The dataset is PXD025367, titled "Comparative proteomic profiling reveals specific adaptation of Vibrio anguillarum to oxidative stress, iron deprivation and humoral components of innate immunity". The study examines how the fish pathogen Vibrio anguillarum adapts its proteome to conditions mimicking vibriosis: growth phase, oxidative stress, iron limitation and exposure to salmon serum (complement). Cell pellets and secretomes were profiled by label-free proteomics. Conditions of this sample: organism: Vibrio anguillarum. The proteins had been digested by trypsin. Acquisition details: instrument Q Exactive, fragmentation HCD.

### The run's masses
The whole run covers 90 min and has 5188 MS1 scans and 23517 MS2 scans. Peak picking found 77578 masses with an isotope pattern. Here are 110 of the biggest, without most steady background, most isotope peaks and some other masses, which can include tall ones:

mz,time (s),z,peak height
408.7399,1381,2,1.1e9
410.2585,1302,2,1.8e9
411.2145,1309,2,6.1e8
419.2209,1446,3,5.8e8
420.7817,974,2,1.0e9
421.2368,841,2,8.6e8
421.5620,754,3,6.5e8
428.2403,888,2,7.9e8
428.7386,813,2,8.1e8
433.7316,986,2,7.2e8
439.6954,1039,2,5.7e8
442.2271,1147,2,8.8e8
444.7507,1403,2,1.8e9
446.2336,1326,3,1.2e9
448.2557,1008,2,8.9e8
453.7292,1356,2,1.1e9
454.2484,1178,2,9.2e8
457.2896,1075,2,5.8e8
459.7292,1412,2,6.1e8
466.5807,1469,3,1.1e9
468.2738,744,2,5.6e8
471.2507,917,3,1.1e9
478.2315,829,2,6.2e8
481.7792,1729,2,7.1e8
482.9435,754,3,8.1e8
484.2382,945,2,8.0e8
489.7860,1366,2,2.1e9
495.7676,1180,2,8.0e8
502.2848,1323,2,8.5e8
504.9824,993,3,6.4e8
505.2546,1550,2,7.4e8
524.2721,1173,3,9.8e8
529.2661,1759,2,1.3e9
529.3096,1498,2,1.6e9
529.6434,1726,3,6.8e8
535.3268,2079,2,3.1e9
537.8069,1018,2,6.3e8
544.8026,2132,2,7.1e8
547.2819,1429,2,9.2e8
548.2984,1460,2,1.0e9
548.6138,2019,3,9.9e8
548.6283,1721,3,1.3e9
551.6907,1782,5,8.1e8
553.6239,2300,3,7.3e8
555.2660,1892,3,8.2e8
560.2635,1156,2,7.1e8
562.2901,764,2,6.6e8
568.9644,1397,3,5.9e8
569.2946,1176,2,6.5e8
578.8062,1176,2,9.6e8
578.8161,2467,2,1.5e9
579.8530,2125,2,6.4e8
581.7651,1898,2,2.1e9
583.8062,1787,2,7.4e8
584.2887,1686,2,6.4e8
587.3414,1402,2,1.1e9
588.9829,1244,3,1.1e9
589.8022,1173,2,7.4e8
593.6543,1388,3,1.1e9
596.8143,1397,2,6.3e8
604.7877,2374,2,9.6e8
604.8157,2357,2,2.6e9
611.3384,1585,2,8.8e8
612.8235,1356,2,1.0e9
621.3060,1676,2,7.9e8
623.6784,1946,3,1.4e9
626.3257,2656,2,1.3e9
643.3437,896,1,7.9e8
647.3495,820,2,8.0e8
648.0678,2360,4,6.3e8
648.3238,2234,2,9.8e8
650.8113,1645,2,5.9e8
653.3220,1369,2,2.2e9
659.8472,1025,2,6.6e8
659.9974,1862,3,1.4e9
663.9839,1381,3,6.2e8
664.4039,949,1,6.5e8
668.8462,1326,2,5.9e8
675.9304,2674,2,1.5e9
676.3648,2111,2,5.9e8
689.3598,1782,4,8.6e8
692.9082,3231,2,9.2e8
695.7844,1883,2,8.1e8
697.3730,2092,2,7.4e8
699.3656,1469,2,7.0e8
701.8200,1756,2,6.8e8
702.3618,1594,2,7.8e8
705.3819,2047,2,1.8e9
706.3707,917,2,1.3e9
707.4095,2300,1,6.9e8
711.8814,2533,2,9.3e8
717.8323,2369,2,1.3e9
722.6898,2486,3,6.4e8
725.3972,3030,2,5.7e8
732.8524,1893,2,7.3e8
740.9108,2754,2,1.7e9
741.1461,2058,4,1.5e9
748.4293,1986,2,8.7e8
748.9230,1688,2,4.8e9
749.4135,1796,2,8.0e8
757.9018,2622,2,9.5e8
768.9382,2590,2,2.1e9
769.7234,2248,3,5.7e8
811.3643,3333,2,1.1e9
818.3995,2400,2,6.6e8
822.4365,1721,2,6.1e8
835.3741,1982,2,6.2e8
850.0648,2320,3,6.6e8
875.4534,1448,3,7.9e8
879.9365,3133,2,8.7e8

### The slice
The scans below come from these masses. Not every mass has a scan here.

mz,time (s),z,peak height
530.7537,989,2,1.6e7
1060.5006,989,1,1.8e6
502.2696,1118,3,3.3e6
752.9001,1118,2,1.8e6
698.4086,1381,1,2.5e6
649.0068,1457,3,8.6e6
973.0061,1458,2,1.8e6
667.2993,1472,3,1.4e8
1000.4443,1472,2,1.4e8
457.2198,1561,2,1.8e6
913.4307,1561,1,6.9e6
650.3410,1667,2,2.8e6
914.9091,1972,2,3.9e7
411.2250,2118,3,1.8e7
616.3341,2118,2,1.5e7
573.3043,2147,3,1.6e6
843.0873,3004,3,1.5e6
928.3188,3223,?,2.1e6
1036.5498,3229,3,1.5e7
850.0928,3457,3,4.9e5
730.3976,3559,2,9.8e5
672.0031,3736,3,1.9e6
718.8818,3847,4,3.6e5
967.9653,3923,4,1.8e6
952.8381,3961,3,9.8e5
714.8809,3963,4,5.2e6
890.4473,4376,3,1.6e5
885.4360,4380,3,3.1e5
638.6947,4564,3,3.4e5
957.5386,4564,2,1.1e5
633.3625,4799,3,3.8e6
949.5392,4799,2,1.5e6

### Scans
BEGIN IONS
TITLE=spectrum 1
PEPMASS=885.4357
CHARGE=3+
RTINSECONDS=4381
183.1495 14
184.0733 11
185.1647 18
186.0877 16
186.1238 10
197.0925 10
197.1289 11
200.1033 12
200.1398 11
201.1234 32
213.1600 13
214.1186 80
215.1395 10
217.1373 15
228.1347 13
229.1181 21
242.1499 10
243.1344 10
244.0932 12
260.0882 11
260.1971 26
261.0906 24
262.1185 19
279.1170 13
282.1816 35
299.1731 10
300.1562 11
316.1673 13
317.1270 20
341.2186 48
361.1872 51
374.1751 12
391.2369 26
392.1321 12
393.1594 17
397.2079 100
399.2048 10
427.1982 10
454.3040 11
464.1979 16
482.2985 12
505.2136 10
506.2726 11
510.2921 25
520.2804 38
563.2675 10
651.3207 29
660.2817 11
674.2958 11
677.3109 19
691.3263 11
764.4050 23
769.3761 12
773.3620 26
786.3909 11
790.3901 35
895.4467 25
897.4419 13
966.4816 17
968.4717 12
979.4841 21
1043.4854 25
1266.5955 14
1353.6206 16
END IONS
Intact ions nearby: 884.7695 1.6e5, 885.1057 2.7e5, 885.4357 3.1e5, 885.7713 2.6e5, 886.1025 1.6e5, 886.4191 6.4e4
Candidates, best first:
1. VNFMANIPALDLSGDQAMLMEMLK as its M+2 isotope (near certain)
What each peak is:
397.2079  internal-PALD
214.1186  b2
361.1872  b3
520.2804  y4
790.3901  b7
282.1816  internal-IPA
651.3207  y5
260.1971  y2
391.2369  y3
773.3620  b7-NH3
510.2921  internal-PALDL
895.4467  y7
764.4050  y6
317.1270  internal-MAN
677.3109  b6
393.1594  internal-NFM
966.4816  y8
464.1979  internal-NFMA
1353.6206  y12
1266.5955  y11
316.1673  internal-AML
374.1751  internal-LME
392.1321  internal-MEM
660.2817  b6-NH3
260.0882  internal-SGD
300.1562  internal-ALD
197.0925  b2-NH3
563.2675  b5
299.1731  internal-ANI
186.1238  a2
505.2136  internal-MLME

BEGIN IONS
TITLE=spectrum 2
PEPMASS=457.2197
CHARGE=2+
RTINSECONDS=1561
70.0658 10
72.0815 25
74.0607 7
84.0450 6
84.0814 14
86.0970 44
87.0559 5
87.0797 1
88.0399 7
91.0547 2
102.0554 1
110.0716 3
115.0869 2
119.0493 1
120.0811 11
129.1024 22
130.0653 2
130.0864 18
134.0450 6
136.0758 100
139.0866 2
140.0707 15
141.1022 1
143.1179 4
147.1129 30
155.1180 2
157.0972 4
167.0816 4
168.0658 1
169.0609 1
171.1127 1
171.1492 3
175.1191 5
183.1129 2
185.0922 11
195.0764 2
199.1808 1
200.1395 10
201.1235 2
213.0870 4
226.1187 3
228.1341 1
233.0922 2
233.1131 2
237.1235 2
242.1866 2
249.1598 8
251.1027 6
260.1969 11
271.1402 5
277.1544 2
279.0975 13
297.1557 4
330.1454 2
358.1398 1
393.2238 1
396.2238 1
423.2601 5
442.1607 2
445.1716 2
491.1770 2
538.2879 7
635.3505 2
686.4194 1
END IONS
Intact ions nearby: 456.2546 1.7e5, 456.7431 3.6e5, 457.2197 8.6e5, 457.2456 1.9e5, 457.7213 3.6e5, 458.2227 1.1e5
Candidates, best first:
1. [-17.0265]-QTYDYLK (near certain)
What each peak is:
136.0758  immonium Y
86.0970  immonium L/I
147.1129  y1
129.1024  y1-H2O
130.0864  y1-NH3
84.0814  immonium K-NH3
279.0975  internal-YD
260.1969  y2
185.0922  a2
249.1598  internal-YL-CO
74.0607  immonium T
538.2879  y4
88.0399  immonium D
251.1027  internal-YD-CO
84.0450  a1
423.2601  y3
213.0870  b2
442.1607  internal-YDY
277.1544  internal-YL
491.1770  b4
242.1866  y2-H2O
195.0764  b2-H2O
358.1398  b3-H2O

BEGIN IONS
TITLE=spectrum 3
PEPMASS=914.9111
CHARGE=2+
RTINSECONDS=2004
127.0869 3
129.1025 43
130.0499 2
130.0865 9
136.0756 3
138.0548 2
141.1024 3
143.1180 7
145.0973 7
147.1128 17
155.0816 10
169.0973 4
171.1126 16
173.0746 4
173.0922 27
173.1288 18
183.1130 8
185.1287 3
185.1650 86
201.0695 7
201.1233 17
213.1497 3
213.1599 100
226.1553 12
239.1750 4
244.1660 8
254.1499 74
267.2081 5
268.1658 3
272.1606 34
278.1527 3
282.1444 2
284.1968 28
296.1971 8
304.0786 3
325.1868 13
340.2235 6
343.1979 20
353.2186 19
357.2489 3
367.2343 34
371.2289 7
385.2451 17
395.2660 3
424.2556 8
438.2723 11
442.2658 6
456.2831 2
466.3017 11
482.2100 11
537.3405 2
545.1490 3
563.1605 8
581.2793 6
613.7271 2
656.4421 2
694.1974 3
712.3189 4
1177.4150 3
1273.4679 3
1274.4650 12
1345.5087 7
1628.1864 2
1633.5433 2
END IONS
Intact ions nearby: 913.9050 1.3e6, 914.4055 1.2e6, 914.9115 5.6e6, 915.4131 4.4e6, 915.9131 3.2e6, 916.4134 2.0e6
Candidates, best first:
1. IVATVAPCCSGDMVTCMK (near certain)
What each peak is:
213.1599  b2
185.1650  a2
254.1499  internal-VAT-H2O
129.1025  y1-H2O
272.1606  internal-VAT
367.2343  b4-H2O
284.1968  b3
173.0922  internal-AT
343.1979  internal-ATVA
173.1288  internal-TV-CO
385.2451  b4
147.1128  y1
201.1233  internal-TV
171.1126  internal-VA
1274.4650  y12
482.2100  y4
466.3017  b5-H2O
155.0816  internal-AT-H2O
130.0865  y1-NH3
183.1130  internal-TV-H2O
563.1605  internal-PCCSGD
143.1180  internal-VA-CO
371.2289  internal-VATV
145.0973  internal-AT-CO
1345.5087  y13
201.0695  internal-PC
581.2793  y5
173.0746  internal-PC-CO
169.0973  internal-AP
712.3189  y6
141.1024  internal-AP-CO
304.0786  internal-PCC
268.1658  internal-VAP
278.1527  y2
1177.4150  y11
357.2489  a4
537.3405  b6-H2O

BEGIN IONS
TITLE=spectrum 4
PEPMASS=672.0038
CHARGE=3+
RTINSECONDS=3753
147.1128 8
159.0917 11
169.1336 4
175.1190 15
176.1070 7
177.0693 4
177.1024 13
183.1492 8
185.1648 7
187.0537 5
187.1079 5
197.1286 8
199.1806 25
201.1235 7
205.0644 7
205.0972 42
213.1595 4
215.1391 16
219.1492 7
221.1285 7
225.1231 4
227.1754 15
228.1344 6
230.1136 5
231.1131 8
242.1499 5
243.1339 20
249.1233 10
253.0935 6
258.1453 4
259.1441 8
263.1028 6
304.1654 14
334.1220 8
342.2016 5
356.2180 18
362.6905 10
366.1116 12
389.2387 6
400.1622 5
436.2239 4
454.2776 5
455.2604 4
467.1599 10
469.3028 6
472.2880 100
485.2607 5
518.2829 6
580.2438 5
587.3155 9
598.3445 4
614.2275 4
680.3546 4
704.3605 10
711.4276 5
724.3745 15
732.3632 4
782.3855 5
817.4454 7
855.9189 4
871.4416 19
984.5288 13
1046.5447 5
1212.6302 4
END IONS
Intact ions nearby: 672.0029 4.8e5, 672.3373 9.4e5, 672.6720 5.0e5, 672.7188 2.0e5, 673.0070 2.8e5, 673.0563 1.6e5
Candidates, best first:
1. FGVFTCFDILFHDPTVR (near certain)
What each peak is:
472.2880  y4
205.0972  b2
199.1806  internal-IL-CO
871.4416  y7
175.1190  y1
724.3745  y6
227.1754  internal-IL
304.1654  b3
177.1024  a2
984.5288  y8
366.1116  internal-CFD
467.1599  internal-TCFD
362.6905  y6^2
249.1233  internal-FT
587.3155  y5
231.1131  internal-FT-H2O
221.1285  internal-FT-CO
201.1235  internal-TV
205.0644  internal-TC
263.1028  internal-FD
228.1344  y4-NH3^2
253.0935  internal-HD
342.2016  internal-DIL
782.3855  y13^2
454.2776  y4-H2O
187.0537  internal-TC-H2O
400.1622  internal-FHD
855.9189  y14^2
436.2239  y7^2
455.2604  y4-NH3
680.3546  y11^2
1212.6302  y10
177.0693  internal-TC-CO

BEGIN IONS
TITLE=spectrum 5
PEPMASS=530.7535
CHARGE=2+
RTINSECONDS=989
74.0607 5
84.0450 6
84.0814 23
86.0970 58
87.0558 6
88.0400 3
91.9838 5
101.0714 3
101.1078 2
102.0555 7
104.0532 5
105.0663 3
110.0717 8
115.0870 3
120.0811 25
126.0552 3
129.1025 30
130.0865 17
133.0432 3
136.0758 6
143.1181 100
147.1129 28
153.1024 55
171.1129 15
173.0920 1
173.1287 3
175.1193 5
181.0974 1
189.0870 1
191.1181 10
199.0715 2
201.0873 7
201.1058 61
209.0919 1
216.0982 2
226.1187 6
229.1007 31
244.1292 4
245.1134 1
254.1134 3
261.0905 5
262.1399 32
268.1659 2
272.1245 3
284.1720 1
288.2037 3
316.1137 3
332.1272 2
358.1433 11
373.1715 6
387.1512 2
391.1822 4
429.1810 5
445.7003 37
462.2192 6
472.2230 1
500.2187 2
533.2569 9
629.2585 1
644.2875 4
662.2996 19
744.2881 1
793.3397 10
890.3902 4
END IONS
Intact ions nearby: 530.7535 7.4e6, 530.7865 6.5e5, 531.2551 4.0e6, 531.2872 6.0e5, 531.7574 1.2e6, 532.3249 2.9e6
Candidates, best first:
1. GLPMEAAEDK (near certain)
What each peak is:
143.1181  a2
201.1058  internal-PM-CO
86.0970  immonium L/I
153.1024  b2-H2O
445.7003  y8^2
262.1399  y2
229.1007  internal-PM
129.1025  y1-H2O
147.1129  y1
84.0814  immonium K-NH3
662.2996  y6
130.0865  y1-NH3
171.1129  b2
358.1433  internal-PME
793.3397  y7
533.2569  y5
102.0555  immonium E
201.0873  internal-EA
373.1715  y3-H2O
462.2192  y4
84.0450  immonium E-H2O
104.0532  immonium M
261.0905  internal-ME
429.1810  internal-PMEA
391.1822  y3
644.2875  y6-H2O
244.1292  y2-H2O
890.3902  y8
272.1245  internal-EAA
88.0400  immonium D
316.1137  internal-AED
254.1134  internal-EAA-H2O
332.1272  internal-MEA
268.1659  b3
101.1078  immonium K
387.1512  internal-AAED
500.2187  internal-PMEAA
629.2585  internal-PMEAAE
173.0920  internal-EA-CO
245.1134  y2-NH3

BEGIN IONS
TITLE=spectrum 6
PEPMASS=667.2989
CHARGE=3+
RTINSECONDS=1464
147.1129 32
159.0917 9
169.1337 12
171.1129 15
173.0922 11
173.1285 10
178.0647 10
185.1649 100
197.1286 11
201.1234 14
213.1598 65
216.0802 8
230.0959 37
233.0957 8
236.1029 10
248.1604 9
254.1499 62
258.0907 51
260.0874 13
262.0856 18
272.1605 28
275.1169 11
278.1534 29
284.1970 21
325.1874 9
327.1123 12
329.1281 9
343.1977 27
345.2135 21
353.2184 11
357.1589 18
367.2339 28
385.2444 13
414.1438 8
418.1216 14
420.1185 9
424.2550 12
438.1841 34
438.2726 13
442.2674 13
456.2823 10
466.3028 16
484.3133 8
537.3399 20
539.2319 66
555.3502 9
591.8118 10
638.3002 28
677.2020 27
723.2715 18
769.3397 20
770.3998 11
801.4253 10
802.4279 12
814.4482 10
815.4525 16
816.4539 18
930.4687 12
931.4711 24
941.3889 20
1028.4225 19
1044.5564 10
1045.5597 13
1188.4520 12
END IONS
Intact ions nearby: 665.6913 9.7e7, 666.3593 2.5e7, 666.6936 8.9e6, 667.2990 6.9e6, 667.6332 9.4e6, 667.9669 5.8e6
Compared with scan 3, the neutral mass is about 171.07 Da heavier. The peaks in common include that scan's b2, b3, b4, y1 and y2.
Candidates, best first:
1. IVATVAPC[+57.0215]C[+57.0215]SGDMVTC[+57.0215]MK (near certain)
What each peak is:
185.1649  a2
539.2319  y4
213.1598  b2
254.1499  internal-VAT-H2O
258.0907  internal-PC[+57.0215]
230.0959  internal-PC[+57.0215]-CO
438.1841  y3
147.1129  y1
278.1534  y2
367.2339  b4-H2O
272.1605  internal-VAT
638.3002  y5
343.1977  internal-ATVA
677.2020  internal-PC[+57.0215]C[+57.0215]SGD
284.1970  b3
941.3889  y8
769.3397  y6
537.3399  b6-H2O
1028.4225  y9
723.2715  y12^2
262.0856  internal-TC[+57.0215]
466.3028  b5-H2O
171.1129  internal-VA
418.1216  internal-PC[+57.0215]C[+57.0215]
201.1234  internal-TV
260.0874  internal-SGD
385.2444  b4
1188.4520  y10
173.0922  internal-AT
173.1285  internal-TV-CO
329.1281  internal-APC[+57.0215]
555.3502  b6
420.1185  internal-C[+57.0215]SGD
484.3133  b5

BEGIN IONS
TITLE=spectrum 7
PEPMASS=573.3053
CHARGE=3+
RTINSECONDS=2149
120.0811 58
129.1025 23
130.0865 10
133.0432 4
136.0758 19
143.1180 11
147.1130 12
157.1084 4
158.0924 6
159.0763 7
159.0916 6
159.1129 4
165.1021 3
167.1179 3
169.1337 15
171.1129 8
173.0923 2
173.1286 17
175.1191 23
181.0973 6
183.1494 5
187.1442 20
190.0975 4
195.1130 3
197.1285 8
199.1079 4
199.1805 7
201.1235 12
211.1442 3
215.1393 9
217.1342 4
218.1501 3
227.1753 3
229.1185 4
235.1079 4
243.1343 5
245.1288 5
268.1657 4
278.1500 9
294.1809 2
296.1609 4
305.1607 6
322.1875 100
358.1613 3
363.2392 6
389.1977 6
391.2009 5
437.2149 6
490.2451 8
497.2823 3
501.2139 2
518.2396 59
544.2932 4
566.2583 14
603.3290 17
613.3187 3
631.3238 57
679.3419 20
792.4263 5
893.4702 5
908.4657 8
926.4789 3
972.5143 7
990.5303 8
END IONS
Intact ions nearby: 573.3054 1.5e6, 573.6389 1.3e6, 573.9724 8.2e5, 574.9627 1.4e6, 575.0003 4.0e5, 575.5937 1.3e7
Candidates, best first:
1. RTMELPPTILEDFR (near certain)
What each peak is:
322.1875  y2
518.2396  b4
120.0811  immonium F
631.3238  b5
175.1191  y1
679.3419  y5
187.1442  internal-TI-CO
603.3290  a5
566.2583  y4
278.1500  internal-PPT-H2O
215.1393  internal-TI
197.1285  internal-TI-H2O
490.2451  a4
990.5303  y8
908.4657  b8-H2O
171.1129  internal-PT-CO
972.5143  y8-H2O
199.1805  internal-IL-CO
158.0924  y1-NH3
305.1607  y2-NH3
181.0973  internal-PT-H2O
437.2149  y3
389.1977  b3
792.4263  y6
183.1494  internal-LP-CO
243.1343  internal-EL
893.4702  y7
199.1079  internal-PT
296.1609  internal-PPT
157.1084  y1-H2O
544.2932  y9^2
358.1613  internal-LED
613.3187  b5-H2O
211.1442  internal-LP
167.1179  internal-PP-CO
227.1753  internal-IL
926.4789  b8
195.1130  internal-PP
501.2139  b4-NH3

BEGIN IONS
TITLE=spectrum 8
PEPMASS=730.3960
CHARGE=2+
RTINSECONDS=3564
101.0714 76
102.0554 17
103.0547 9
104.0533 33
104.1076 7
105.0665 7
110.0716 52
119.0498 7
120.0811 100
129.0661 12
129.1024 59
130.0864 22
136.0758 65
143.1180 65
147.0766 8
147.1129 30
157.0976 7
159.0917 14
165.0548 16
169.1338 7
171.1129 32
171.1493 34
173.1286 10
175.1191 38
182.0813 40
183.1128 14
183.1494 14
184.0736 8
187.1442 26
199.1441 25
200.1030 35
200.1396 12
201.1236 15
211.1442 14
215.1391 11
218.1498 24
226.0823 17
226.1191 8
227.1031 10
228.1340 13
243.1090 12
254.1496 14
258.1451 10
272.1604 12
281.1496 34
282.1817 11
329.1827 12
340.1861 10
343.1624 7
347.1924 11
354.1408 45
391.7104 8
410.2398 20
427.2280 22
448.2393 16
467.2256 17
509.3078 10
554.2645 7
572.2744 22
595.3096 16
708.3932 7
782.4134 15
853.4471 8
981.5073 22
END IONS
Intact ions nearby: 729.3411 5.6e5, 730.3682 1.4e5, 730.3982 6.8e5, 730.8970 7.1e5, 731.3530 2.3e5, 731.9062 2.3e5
Candidates, best first:
1. MPELTPLAQVVVY (very likely)
What each peak is:
101.0714  immonium Q
136.0758  immonium Y
182.0813  y1
281.1496  y2
104.0533  immonium M
572.2744  b5
981.5073  b9
102.0554  immonium E
782.4134  b7
853.4471  b8
554.2645  b5-H2O

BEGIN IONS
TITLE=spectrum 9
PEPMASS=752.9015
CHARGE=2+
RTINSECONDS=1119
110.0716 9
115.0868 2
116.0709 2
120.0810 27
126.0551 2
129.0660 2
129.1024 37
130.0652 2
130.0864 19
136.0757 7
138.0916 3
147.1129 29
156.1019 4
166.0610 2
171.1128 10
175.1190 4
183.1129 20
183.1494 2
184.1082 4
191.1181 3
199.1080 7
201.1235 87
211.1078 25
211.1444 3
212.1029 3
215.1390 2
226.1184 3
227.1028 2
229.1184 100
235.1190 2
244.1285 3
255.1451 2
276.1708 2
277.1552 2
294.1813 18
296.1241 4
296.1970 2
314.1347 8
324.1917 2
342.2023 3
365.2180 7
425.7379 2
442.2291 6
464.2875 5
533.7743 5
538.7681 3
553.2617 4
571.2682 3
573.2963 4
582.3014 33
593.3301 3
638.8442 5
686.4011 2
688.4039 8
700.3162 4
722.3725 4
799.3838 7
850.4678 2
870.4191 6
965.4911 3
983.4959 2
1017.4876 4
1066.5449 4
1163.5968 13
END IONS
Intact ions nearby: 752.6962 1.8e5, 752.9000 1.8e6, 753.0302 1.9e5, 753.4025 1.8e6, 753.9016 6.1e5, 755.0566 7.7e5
Candidates, best first:
1. EVIPTDKEEVAFK (near certain)
What each peak is:
229.1184  b2
201.1235  a2
129.1024  y1-H2O
582.3014  y10^2
147.1129  y1
120.0810  immonium F
211.1078  b2-H2O
130.0864  y1-NH3
294.1813  y2
1163.5968  y10
171.1128  internal-VA
314.1347  internal-PTD
199.1080  internal-PT
365.2180  y3
442.2291  internal-PTDK
638.8442  y11^2
533.7743  y9^2
464.2875  y4
722.3725  y6
700.3162  internal-PTDKEE
573.2963  y10-H2O^2
296.1241  internal-PTD-H2O
1066.5449  y9
965.4911  y8
342.2023  b3
593.3301  y5
244.1285  internal-DK
211.1444  internal-IP
276.1708  y2-H2O
183.1494  internal-IP-CO
850.4678  y7
324.1917  b3-H2O
277.1552  y2-NH3
425.7379  y7^2

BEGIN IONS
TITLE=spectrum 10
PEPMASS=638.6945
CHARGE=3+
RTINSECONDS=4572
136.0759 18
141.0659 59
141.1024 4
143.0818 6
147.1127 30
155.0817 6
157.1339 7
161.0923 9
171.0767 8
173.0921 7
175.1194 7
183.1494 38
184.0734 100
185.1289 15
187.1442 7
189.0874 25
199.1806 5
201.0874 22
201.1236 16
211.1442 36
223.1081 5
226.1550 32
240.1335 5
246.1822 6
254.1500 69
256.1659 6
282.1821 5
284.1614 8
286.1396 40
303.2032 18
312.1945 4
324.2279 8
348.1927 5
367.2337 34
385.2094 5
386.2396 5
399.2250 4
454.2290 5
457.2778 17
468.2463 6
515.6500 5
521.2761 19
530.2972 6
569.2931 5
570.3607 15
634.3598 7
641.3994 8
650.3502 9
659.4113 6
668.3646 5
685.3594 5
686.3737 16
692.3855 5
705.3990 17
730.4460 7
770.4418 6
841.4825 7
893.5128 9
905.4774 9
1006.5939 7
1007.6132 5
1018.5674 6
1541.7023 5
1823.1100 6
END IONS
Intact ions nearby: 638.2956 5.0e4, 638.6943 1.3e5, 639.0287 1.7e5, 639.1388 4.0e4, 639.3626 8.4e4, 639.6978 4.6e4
Candidates, best first:
1. STLGDLVPLIAEALAM[+15.9949]GVK (near certain)
What each peak is:
286.1396  internal-LGD
147.1127  y1
189.0874  b2
521.2761  y5
303.2032  y3
457.2778  y5-CH4SO
705.3990  y7
686.3737  b7
570.3607  y6-CH4SO
905.4774  y9
161.0923  a2
641.3994  y7-CH4SO
171.0767  b2-H2O
284.1614  b3-H2O
324.2279  internal-PLI
841.4825  y9-CH4SO
634.3598  y6
256.1659  internal-ALA
1018.5674  y10
770.4418  y8-CH4SO
246.1822  y2
386.2396  y4-CH4SO
668.3646  b7-H2O
385.2094  internal-GDLV
569.2931  b6-H2O
399.2250  internal-LGDL

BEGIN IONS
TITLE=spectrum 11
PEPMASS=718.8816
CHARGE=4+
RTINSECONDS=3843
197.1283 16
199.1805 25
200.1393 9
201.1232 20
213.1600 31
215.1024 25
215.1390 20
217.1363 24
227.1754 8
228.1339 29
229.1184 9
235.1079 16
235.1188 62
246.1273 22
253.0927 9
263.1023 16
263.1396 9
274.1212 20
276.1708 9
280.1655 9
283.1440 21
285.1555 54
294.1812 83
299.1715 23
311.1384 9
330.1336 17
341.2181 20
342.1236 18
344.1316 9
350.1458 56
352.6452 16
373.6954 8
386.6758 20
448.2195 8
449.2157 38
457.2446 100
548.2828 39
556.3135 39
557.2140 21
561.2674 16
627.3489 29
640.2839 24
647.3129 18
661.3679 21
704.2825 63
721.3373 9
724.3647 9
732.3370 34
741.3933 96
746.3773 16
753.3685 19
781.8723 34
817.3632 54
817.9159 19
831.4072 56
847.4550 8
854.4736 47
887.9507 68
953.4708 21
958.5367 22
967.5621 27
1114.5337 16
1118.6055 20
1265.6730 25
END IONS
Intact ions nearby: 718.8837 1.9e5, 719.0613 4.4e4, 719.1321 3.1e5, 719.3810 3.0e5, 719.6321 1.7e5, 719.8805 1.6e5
Candidates, best first:
1. GHM[+15.9949]TNFLPSIPHDVVLMLINAVYFK (near certain)
What each peak is:
457.2446  y3
741.3933  y6
294.1812  y2
887.9507  b16^2
704.2825  b6
235.1188  internal-PH
350.1458  internal-PHD
831.4072  b15^2
285.1555  internal-NAV
817.3632  b7
854.4736  y7
548.2828  internal-PHDVV
556.3135  y4
449.2157  internal-PHDV
781.8723  b14^2
732.3370  b13^2
213.1600  internal-VL
627.3489  y5
228.1339  internal-IN
967.5621  y8
199.1805  internal-LI-CO
215.1024  internal-DV
640.2839  b6-CH4SO
299.1715  internal-INA
953.4708  b17^2
661.3679  internal-PHDVVL
557.2140  b5
283.1440  internal-YF-CO
201.1232  internal-SI
341.2181  internal-LIN
753.3685  b7-CH4SO
647.3129  internal-PSIPHD
342.1236  b3
352.6452  b6^2
1114.5337  b10
253.0927  internal-HD
311.1384  internal-YF
344.1316  b6-NH3^2
276.1708  y2-H2O
724.3647  y6-NH3
263.1396  internal-VY
200.1393  internal-IN-CO
448.2195  internal-NAVY
227.1754  internal-LI

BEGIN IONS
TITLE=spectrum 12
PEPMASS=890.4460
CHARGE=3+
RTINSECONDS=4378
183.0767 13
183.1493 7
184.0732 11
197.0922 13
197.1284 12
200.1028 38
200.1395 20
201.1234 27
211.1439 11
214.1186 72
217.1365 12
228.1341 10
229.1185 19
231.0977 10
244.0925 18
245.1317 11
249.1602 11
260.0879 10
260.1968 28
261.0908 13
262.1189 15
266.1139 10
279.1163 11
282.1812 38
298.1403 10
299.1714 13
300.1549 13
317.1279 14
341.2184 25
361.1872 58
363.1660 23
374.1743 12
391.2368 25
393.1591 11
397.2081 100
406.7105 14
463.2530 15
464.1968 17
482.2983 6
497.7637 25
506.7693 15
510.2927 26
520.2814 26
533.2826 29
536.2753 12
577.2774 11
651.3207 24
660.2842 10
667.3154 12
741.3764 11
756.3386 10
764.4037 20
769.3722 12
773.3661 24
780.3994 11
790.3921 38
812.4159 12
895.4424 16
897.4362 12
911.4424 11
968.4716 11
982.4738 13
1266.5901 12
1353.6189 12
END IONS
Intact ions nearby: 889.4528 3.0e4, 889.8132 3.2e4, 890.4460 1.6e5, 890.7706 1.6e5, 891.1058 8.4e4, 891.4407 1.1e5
Candidates, best first:
1. VNFMANIPALDLSGDQAM[+15.9949]LMEMLK as its M+1 isotope (likely)
2. VNFMANIPALDLSGDQAMLM[+15.9949]EMLK as its M+1 isotope (long shot)
What each peak is (first sequence):
397.2081  internal-PALD
214.1186  b2
361.1872  b3
790.3921  b7
282.1812  internal-IPA
260.1968  y2
510.2927  internal-PALDL
520.2814  y4
391.2368  y3
773.3661  b7-NH3
651.3207  y5
764.4037  y6
464.1968  internal-NFMA
317.1279  internal-MAN
299.1714  internal-ANI
300.1549  internal-ALD
982.4738  y8
197.0922  b2-NH3
374.1743  internal-LME
393.1591  internal-NFM
911.4424  y7
660.2842  b6-NH3
260.0879  internal-SGD

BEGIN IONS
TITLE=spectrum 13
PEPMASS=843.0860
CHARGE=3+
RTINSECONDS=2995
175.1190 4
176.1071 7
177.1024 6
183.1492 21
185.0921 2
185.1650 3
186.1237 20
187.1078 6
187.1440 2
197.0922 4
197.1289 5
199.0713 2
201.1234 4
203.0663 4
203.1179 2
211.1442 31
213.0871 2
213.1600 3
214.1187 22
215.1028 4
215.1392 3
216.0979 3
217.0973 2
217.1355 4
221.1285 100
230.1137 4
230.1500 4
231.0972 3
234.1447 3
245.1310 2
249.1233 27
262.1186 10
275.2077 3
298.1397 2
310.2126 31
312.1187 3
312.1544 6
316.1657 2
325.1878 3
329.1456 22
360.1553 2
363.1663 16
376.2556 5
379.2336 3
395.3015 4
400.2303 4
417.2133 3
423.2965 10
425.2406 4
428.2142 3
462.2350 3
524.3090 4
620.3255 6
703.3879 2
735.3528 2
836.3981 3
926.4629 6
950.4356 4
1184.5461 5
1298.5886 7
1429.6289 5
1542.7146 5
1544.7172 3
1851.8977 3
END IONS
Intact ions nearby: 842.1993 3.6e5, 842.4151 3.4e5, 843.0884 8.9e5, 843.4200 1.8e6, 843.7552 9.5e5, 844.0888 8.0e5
Candidates, best first:
1. TFNVDVPLVLMNSFNTDEDTKK (near certain)
What each peak is:
221.1285  a2
310.2126  internal-VPL
249.1233  b2
329.1456  internal-NVD
363.1663  b3
423.2965  internal-PLVL
1298.5886  y11
312.1544  internal-DVP
926.4629  y16^2
620.3255  y5
376.2556  y3
1184.5461  y10
1429.6289  y12
1542.7146  y13
425.2406  internal-DVPL
950.4356  y8
462.2350  b4
428.2142  internal-NVDV
836.3981  y7
275.2077  y2
735.3528  y6

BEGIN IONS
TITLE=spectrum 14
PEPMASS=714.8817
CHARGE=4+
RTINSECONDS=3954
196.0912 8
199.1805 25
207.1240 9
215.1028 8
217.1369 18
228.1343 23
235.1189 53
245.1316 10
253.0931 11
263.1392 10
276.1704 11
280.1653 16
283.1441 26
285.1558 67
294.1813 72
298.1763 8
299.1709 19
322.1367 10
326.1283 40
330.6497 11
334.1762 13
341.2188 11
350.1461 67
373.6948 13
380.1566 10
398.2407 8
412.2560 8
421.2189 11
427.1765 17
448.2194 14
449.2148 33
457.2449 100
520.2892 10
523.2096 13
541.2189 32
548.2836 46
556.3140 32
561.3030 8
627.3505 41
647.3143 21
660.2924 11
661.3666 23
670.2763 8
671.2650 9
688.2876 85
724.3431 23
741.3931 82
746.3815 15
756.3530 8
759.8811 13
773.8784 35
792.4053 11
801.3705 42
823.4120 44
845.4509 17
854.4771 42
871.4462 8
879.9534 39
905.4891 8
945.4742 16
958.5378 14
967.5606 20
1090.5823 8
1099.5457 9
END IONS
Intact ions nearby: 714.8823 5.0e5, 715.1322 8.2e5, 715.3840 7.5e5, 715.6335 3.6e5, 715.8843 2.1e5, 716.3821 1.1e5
Relative to scan 11, this peptide measures about 16.00 Da lighter. The peaks in common include that scan's y2, y3, y4, y5, y6, y7 and y8. Moved by the same mass, divided by the ion's charge: scan 11's b3 to 326.1283, b5 to 541.2189, b6 to 688.2876, b7 to 801.3705, b13^2 to 724.3431.
Candidates, best first:
1. GHMTNFLPSIPHDVVLMLINAVYFK (near certain)
What each peak is:
457.2449  y3
688.2876  b6
741.3931  y6
294.1813  y2
285.1558  internal-NAV
350.1461  internal-PHD
235.1189  internal-PH
548.2836  internal-PHDVV
823.4120  b15^2
854.4771  y7
801.3705  b7
627.3505  y5
326.1283  b3
879.9534  b16^2
773.8784  b14^2
449.2148  internal-PHDV
556.3140  y4
541.2189  b5
228.1343  internal-IN
724.3431  b13^2
661.3666  internal-PHDVVL
647.3143  internal-PSIPHD
967.5606  y8
299.1709  internal-INA
217.1369  internal-LM-CO
427.1765  b4
280.1653  internal-LPS-H2O
945.4742  b17^2
448.2194  internal-NAVY
523.2096  b5-H2O
334.1762  internal-AVY
341.2188  internal-LIN
253.0931  internal-HD
660.2924  a6
276.1704  y2-H2O
263.1392  internal-VY
245.1316  internal-LM
207.1240  internal-PH-CO
671.2650  b6-NH3
298.1763  internal-LPS
215.1028  internal-DV
670.2763  b6-H2O
398.2407  internal-INAV
412.2560  internal-LINA
871.4462  b16-NH3^2

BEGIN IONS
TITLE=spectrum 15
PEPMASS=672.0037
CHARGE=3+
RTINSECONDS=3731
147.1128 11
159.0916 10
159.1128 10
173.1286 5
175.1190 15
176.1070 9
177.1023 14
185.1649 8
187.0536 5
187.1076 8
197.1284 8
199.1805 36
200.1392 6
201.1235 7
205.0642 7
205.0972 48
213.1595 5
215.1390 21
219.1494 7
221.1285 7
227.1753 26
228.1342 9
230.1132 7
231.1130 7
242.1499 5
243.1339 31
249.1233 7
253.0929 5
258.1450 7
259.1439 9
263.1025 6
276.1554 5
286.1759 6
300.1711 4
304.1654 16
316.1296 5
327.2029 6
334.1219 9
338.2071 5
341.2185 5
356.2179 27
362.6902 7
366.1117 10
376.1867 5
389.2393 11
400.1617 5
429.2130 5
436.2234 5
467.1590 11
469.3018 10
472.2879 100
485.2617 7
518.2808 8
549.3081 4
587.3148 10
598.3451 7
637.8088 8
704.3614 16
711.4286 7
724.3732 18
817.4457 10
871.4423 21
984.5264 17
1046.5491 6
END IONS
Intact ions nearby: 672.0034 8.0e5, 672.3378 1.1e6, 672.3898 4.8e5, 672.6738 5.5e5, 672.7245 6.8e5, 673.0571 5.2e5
Same precursor as scan 4 and at about the same time. The peaks in common include scan 4's y1, y4, y5, y6, y6^2, y7, y7^2 and y8.
Candidates, best first:
1. FGVFTCFDILFHDPTVR (near certain)
What each peak is:
472.2879  y4
205.0972  b2
871.4423  y7
724.3732  y6
984.5264  y8
304.1654  b3
175.1190  y1
177.1023  a2
467.1590  internal-TCFD
366.1117  internal-CFD
587.3148  y5
228.1342  y4-NH3^2
362.6902  y6^2
436.2234  y7^2
400.1617  internal-FHD
376.1867  internal-FDI
549.3081  y9^2

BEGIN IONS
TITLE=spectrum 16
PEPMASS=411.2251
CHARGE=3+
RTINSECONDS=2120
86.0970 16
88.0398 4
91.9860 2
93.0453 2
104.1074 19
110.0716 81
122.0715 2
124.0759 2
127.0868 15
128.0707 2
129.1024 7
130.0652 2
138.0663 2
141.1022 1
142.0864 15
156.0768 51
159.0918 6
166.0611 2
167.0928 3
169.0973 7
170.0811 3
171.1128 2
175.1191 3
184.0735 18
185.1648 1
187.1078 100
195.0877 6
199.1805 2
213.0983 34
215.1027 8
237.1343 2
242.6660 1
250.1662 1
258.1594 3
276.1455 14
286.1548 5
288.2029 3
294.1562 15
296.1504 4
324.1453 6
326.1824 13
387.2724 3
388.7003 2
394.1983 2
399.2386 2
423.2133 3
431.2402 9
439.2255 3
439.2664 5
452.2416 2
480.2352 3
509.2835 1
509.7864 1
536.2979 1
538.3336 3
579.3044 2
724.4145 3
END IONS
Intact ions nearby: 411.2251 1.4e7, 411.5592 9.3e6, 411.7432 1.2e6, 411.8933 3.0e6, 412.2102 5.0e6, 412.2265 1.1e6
Candidates, best first:
1. DVGVHWVILGH (near certain)
What each peak is:
187.1078  a2
110.0716  immonium H
156.0768  y1
213.0983  y2
86.0970  immonium L/I
294.1562  internal-GVH
326.1824  y3
431.2402  y7^2
215.1027  b2
324.1453  internal-HW
195.0877  y2-H2O
159.0918  immonium W
439.2664  y4
286.1548  internal-WV
296.1504  internal-HW-CO
88.0398  a1
258.1594  internal-WV-CO
538.3336  y5
724.4145  y6
480.2352  internal-GVHW
423.2133  internal-VHW
399.2386  internal-WVI
237.1343  internal-VH
138.0663  y1-H2O
171.1128  internal-LG
509.7864  y9^2 isotope
509.2835  y9^2
536.2979  internal-HWVI

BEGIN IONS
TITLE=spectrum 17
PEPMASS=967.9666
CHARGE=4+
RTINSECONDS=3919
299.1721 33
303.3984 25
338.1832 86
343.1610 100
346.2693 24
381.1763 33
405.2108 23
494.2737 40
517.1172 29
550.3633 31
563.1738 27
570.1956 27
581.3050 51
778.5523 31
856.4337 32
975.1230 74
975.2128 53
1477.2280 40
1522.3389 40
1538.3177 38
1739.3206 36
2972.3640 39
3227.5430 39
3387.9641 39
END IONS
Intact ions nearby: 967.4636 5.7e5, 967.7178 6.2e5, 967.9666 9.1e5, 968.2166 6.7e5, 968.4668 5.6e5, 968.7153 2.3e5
Candidates, best first:
1. VNEMTWAQVASGVTDLTGEVHNLISDQDFQSGVYR as its M+2 isotope (toss-up)
What each peak is:
343.1610  b3
338.1832  y2
581.3050  y5
494.2737  y4
299.1721  internal-AQV
856.4337  y7

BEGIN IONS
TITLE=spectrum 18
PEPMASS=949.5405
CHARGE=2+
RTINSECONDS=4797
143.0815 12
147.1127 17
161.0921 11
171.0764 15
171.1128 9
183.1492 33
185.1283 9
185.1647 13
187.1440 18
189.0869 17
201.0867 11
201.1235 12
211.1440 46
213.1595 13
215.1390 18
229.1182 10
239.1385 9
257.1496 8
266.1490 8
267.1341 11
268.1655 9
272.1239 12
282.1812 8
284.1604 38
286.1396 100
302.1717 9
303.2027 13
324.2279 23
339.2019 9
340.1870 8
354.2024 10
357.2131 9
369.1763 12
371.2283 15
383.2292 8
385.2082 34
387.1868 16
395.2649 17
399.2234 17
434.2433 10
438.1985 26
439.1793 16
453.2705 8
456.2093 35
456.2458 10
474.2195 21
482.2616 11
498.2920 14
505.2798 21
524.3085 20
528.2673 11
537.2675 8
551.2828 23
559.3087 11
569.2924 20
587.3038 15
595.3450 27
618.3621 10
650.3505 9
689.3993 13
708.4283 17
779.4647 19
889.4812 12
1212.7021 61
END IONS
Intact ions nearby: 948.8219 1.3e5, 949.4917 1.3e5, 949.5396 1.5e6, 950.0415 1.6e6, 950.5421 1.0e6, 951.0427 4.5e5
Relative to scan 10, the neutral mass is about 16.00 Da lighter. The peaks in common include scan 10's b2, y1 and y3. Moved by the same mass: scan 10's y5 to 505.2798, y6 to 618.3621, y7 to 689.3993, y9 to 889.4812.
Candidates, best first:
1. STLGDLVPLIAEALAMGVK (near certain)
What each peak is:
286.1396  internal-LGD
1212.7021  y12
284.1604  b3-H2O
456.2093  b5-H2O
385.2082  internal-GDLV
595.3450  internal-PLIAEA
324.2279  internal-PLI
474.2195  b5
505.2798  y5
524.3085  internal-PLIAE
569.2924  b6-H2O
147.1127  y1
399.2234  internal-LGDL
189.0869  b2
395.2649  internal-PLIA
387.1868  internal-TLGD
171.0764  b2-H2O
587.3038  b6
303.2027  y3
689.3993  y7
889.4812  y9
272.1239  internal-AEA
161.0921  a2
559.3087  a6
618.3621  y6
434.2433  y4
302.1717  b3

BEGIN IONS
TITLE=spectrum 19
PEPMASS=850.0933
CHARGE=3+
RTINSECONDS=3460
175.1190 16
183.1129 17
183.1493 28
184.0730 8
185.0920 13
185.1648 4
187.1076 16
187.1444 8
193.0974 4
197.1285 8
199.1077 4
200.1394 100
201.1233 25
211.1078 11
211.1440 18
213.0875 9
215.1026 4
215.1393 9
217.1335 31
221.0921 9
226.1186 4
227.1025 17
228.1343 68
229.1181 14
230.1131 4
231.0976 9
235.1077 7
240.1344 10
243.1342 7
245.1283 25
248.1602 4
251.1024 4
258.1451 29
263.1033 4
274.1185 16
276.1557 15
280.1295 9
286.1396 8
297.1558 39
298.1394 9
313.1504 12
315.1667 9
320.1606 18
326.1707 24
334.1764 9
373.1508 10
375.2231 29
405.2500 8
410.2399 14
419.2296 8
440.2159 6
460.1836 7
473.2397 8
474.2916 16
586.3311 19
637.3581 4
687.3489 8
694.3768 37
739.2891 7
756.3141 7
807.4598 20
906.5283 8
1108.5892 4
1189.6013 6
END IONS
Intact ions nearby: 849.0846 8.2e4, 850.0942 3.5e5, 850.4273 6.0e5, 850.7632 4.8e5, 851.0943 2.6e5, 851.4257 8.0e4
Candidates, best first:
1. NISLSWADPLDNGGSDVIGYVVEK (very likely)
What each peak is:
200.1394  a2
228.1343  b2
297.1558  b3-H2O
694.3768  y6
375.2231  y3
258.1451  y2-H2O
183.1493  internal-PL-CO
201.1233  internal-IS
326.1707  internal-DPL
807.4598  y7
320.1606  internal-GYV
211.1440  internal-PL
183.1129  internal-IS-H2O
474.2916  y4
187.1076  internal-DV-CO
274.1185  internal-SW
276.1557  y2
410.2399  b4-H2O
229.1181  internal-LD
185.0920  internal-DP-CO
211.1078  b2-NH3
373.1508  internal-WAD
315.1667  b3
213.0875  internal-DP
221.0921  internal-GY
298.1394  b3-NH3
334.1764  internal-IGY
419.2296  internal-GYVV
906.5283  y8
460.1836  internal-SWAD
440.2159  internal-PLDN
637.3581  y5
215.1026  internal-DV
1108.5892  y10
193.0974  internal-GY-CO

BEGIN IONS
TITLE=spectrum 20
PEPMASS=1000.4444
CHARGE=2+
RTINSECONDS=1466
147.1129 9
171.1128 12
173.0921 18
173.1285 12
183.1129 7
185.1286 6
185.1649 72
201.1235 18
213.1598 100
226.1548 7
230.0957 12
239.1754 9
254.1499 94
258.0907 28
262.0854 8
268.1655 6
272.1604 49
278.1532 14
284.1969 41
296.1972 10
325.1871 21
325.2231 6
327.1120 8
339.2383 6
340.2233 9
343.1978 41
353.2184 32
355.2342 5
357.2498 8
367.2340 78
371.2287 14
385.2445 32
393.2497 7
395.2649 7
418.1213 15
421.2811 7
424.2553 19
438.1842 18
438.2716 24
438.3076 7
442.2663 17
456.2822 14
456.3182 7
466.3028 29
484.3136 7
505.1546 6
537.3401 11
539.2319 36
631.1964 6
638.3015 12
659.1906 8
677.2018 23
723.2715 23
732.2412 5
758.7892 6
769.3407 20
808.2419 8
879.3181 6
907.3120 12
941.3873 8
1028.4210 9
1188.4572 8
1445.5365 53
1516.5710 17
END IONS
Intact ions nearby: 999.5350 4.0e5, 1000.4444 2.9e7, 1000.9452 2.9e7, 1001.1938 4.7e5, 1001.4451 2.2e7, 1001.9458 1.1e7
Same neutral mass as scan 6, at another charge and at about the same time. Recurring here: that scan's y3, y4, y5, y6, y8, y9, y10 and y12^2.
Candidates, best first:
1. IVATVAPC[+57.0215]C[+57.0215]SGDMVTC[+57.0215]MK (near certain)
What each peak is:
213.1598  b2
254.1499  internal-VAT-H2O
367.2340  b4-H2O
185.1649  a2
1445.5365  y12
272.1604  internal-VAT
343.1978  internal-ATVA
284.1969  b3
539.2319  y4
385.2445  b4
466.3028  b5-H2O
258.0907  internal-PC[+57.0215]
723.2715  y12^2
677.2018  internal-PC[+57.0215]C[+57.0215]SGD
769.3407  y6
438.1842  y3
173.0921  internal-AT
201.1235  internal-TV
1516.5710  y13
418.1213  internal-PC[+57.0215]C[+57.0215]
278.1532  y2
371.2287  internal-VATV
173.1285  internal-TV-CO
230.0957  internal-PC[+57.0215]-CO
638.3015  y5
171.1128  internal-VA
537.3401  b6-H2O
1028.4210  y9
147.1129  y1
941.3873  y8
1188.4572  y10
262.0854  internal-TC[+57.0215]
357.2498  a4
484.3136  b5
456.3182  a5
183.1129  internal-TV-H2O
758.7892  y13^2
268.1655  internal-VAP
505.1546  internal-PC[+57.0215]C[+57.0215]S

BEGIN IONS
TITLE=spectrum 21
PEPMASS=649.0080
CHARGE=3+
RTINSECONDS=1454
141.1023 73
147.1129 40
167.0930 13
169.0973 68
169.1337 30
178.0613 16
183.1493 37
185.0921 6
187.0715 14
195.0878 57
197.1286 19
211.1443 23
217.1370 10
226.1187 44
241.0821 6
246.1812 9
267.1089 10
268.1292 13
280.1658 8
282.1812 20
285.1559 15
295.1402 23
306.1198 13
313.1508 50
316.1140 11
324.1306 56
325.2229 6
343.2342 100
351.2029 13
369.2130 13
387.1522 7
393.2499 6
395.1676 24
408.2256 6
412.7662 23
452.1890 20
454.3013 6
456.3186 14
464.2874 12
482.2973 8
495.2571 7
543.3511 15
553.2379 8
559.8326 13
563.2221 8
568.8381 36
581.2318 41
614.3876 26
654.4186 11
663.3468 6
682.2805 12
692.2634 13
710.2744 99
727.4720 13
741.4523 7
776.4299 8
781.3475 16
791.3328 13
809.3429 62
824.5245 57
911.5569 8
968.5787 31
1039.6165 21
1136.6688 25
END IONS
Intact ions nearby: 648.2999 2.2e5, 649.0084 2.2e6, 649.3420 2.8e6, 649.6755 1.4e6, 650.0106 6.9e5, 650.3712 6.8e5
Candidates, best first:
1. GHEAGEEVPAGSPLASLPVK (near certain)
What each peak is:
343.2342  y3
710.2744  b7
141.1023  internal-PA-CO
169.0973  internal-PA
809.3429  b8
195.0878  b2
824.5245  y8
324.1306  b3
313.1508  internal-PAGS
226.1187  internal-PAG
581.2318  b6
147.1129  y1
183.1493  internal-PL-CO
568.8381  y12^2
968.5787  y10
169.1337  internal-VP-CO
614.3876  y6
1136.6688  y12
395.1676  b4
412.7662  y8^2
211.1443  internal-PL
1039.6165  y11
282.1812  internal-PLA
452.1890  b5
197.1286  internal-VP
781.3475  a8
543.3511  y5
187.0715  internal-GE
456.3186  y4
306.1198  b3-H2O
559.8326  y12-H2O^2
167.0930  a2
791.3328  b8-H2O
727.4720  y7
369.2130  internal-SPLA
692.2634  b7-H2O
682.2805  a7
316.1140  internal-GEE
267.1089  internal-HE
246.1812  y2
563.2221  b6-H2O
911.5569  y9
482.2973  internal-PLASL
553.2379  a6
387.1522  internal-EAGE
325.2229  y3-H2O
185.0921  internal-SP

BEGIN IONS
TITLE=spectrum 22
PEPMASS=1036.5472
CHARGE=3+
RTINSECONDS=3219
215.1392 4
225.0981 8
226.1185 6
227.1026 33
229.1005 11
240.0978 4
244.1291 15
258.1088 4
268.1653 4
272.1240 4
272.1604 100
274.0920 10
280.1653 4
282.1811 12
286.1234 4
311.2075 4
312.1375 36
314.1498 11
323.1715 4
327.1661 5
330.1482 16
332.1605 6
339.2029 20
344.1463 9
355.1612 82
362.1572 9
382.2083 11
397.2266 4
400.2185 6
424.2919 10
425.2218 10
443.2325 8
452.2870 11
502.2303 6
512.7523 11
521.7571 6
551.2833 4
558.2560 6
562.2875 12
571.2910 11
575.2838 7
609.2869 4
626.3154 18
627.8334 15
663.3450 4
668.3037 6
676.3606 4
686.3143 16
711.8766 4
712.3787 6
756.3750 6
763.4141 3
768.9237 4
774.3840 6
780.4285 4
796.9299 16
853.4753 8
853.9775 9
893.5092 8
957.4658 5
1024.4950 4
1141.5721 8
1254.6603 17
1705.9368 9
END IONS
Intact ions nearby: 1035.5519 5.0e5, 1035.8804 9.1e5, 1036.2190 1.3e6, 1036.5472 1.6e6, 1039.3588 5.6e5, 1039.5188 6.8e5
Candidates, best first: not identified

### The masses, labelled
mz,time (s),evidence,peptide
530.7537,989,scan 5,GLPMEAAEDK
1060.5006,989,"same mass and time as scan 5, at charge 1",GLPMEAAEDK
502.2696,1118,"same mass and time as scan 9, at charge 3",EVIPTDKEEVAFK
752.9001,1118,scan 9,EVIPTDKEEVAFK
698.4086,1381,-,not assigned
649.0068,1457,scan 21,GHEAGEEVPAGSPLASLPVK
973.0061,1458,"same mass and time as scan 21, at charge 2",GHEAGEEVPAGSPLASLPVK
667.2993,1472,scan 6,IVATVAPC[+57.0215]C[+57.0215]SGDMVTC[+57.0215]MK
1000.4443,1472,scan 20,IVATVAPC[+57.0215]C[+57.0215]SGDMVTC[+57.0215]MK
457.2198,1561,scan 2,[-17.0265]-QTYDYLK
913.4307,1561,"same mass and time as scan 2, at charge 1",[-17.0265]-QTYDYLK
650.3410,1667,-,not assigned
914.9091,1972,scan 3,IVATVAPCCSGDMVTCMK
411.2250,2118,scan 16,DVGVHWVILGH
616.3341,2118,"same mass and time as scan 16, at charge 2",DVGVHWVILGH
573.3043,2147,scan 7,RTMELPPTILEDFR
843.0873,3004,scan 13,TFNVDVPLVLMNSFNTDEDTKK
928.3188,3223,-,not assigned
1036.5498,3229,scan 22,not assigned
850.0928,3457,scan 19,NISLSWADPLDNGGSDVIGYVVEK
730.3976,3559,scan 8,MPELTPLAQVVVY
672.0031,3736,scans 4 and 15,FGVFTCFDILFHDPTVR
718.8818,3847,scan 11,GHM[+15.9949]TNFLPSIPHDVVLMLINAVYFK
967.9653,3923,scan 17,VNEMTWAQVASGVTDLTGEVHNLISDQDFQSGVYR as its M+2 isotope (uncertain)
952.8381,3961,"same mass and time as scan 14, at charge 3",GHMTNFLPSIPHDVVLMLINAVYFK
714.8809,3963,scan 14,GHMTNFLPSIPHDVVLMLINAVYFK
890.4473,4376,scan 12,VNFMANIPALDLSGDQAM[+15.9949]LMEMLK as its M+1 isotope (site uncertain)
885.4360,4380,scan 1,VNFMANIPALDLSGDQAMLMEMLK as its M+2 isotope
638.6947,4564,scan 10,STLGDLVPLIAEALAM[+15.9949]GVK
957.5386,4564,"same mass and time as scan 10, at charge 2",STLGDLVPLIAEALAM[+15.9949]GVK
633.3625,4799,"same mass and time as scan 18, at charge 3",STLGDLVPLIAEALAMGVK
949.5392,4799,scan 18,STLGDLVPLIAEALAMGVK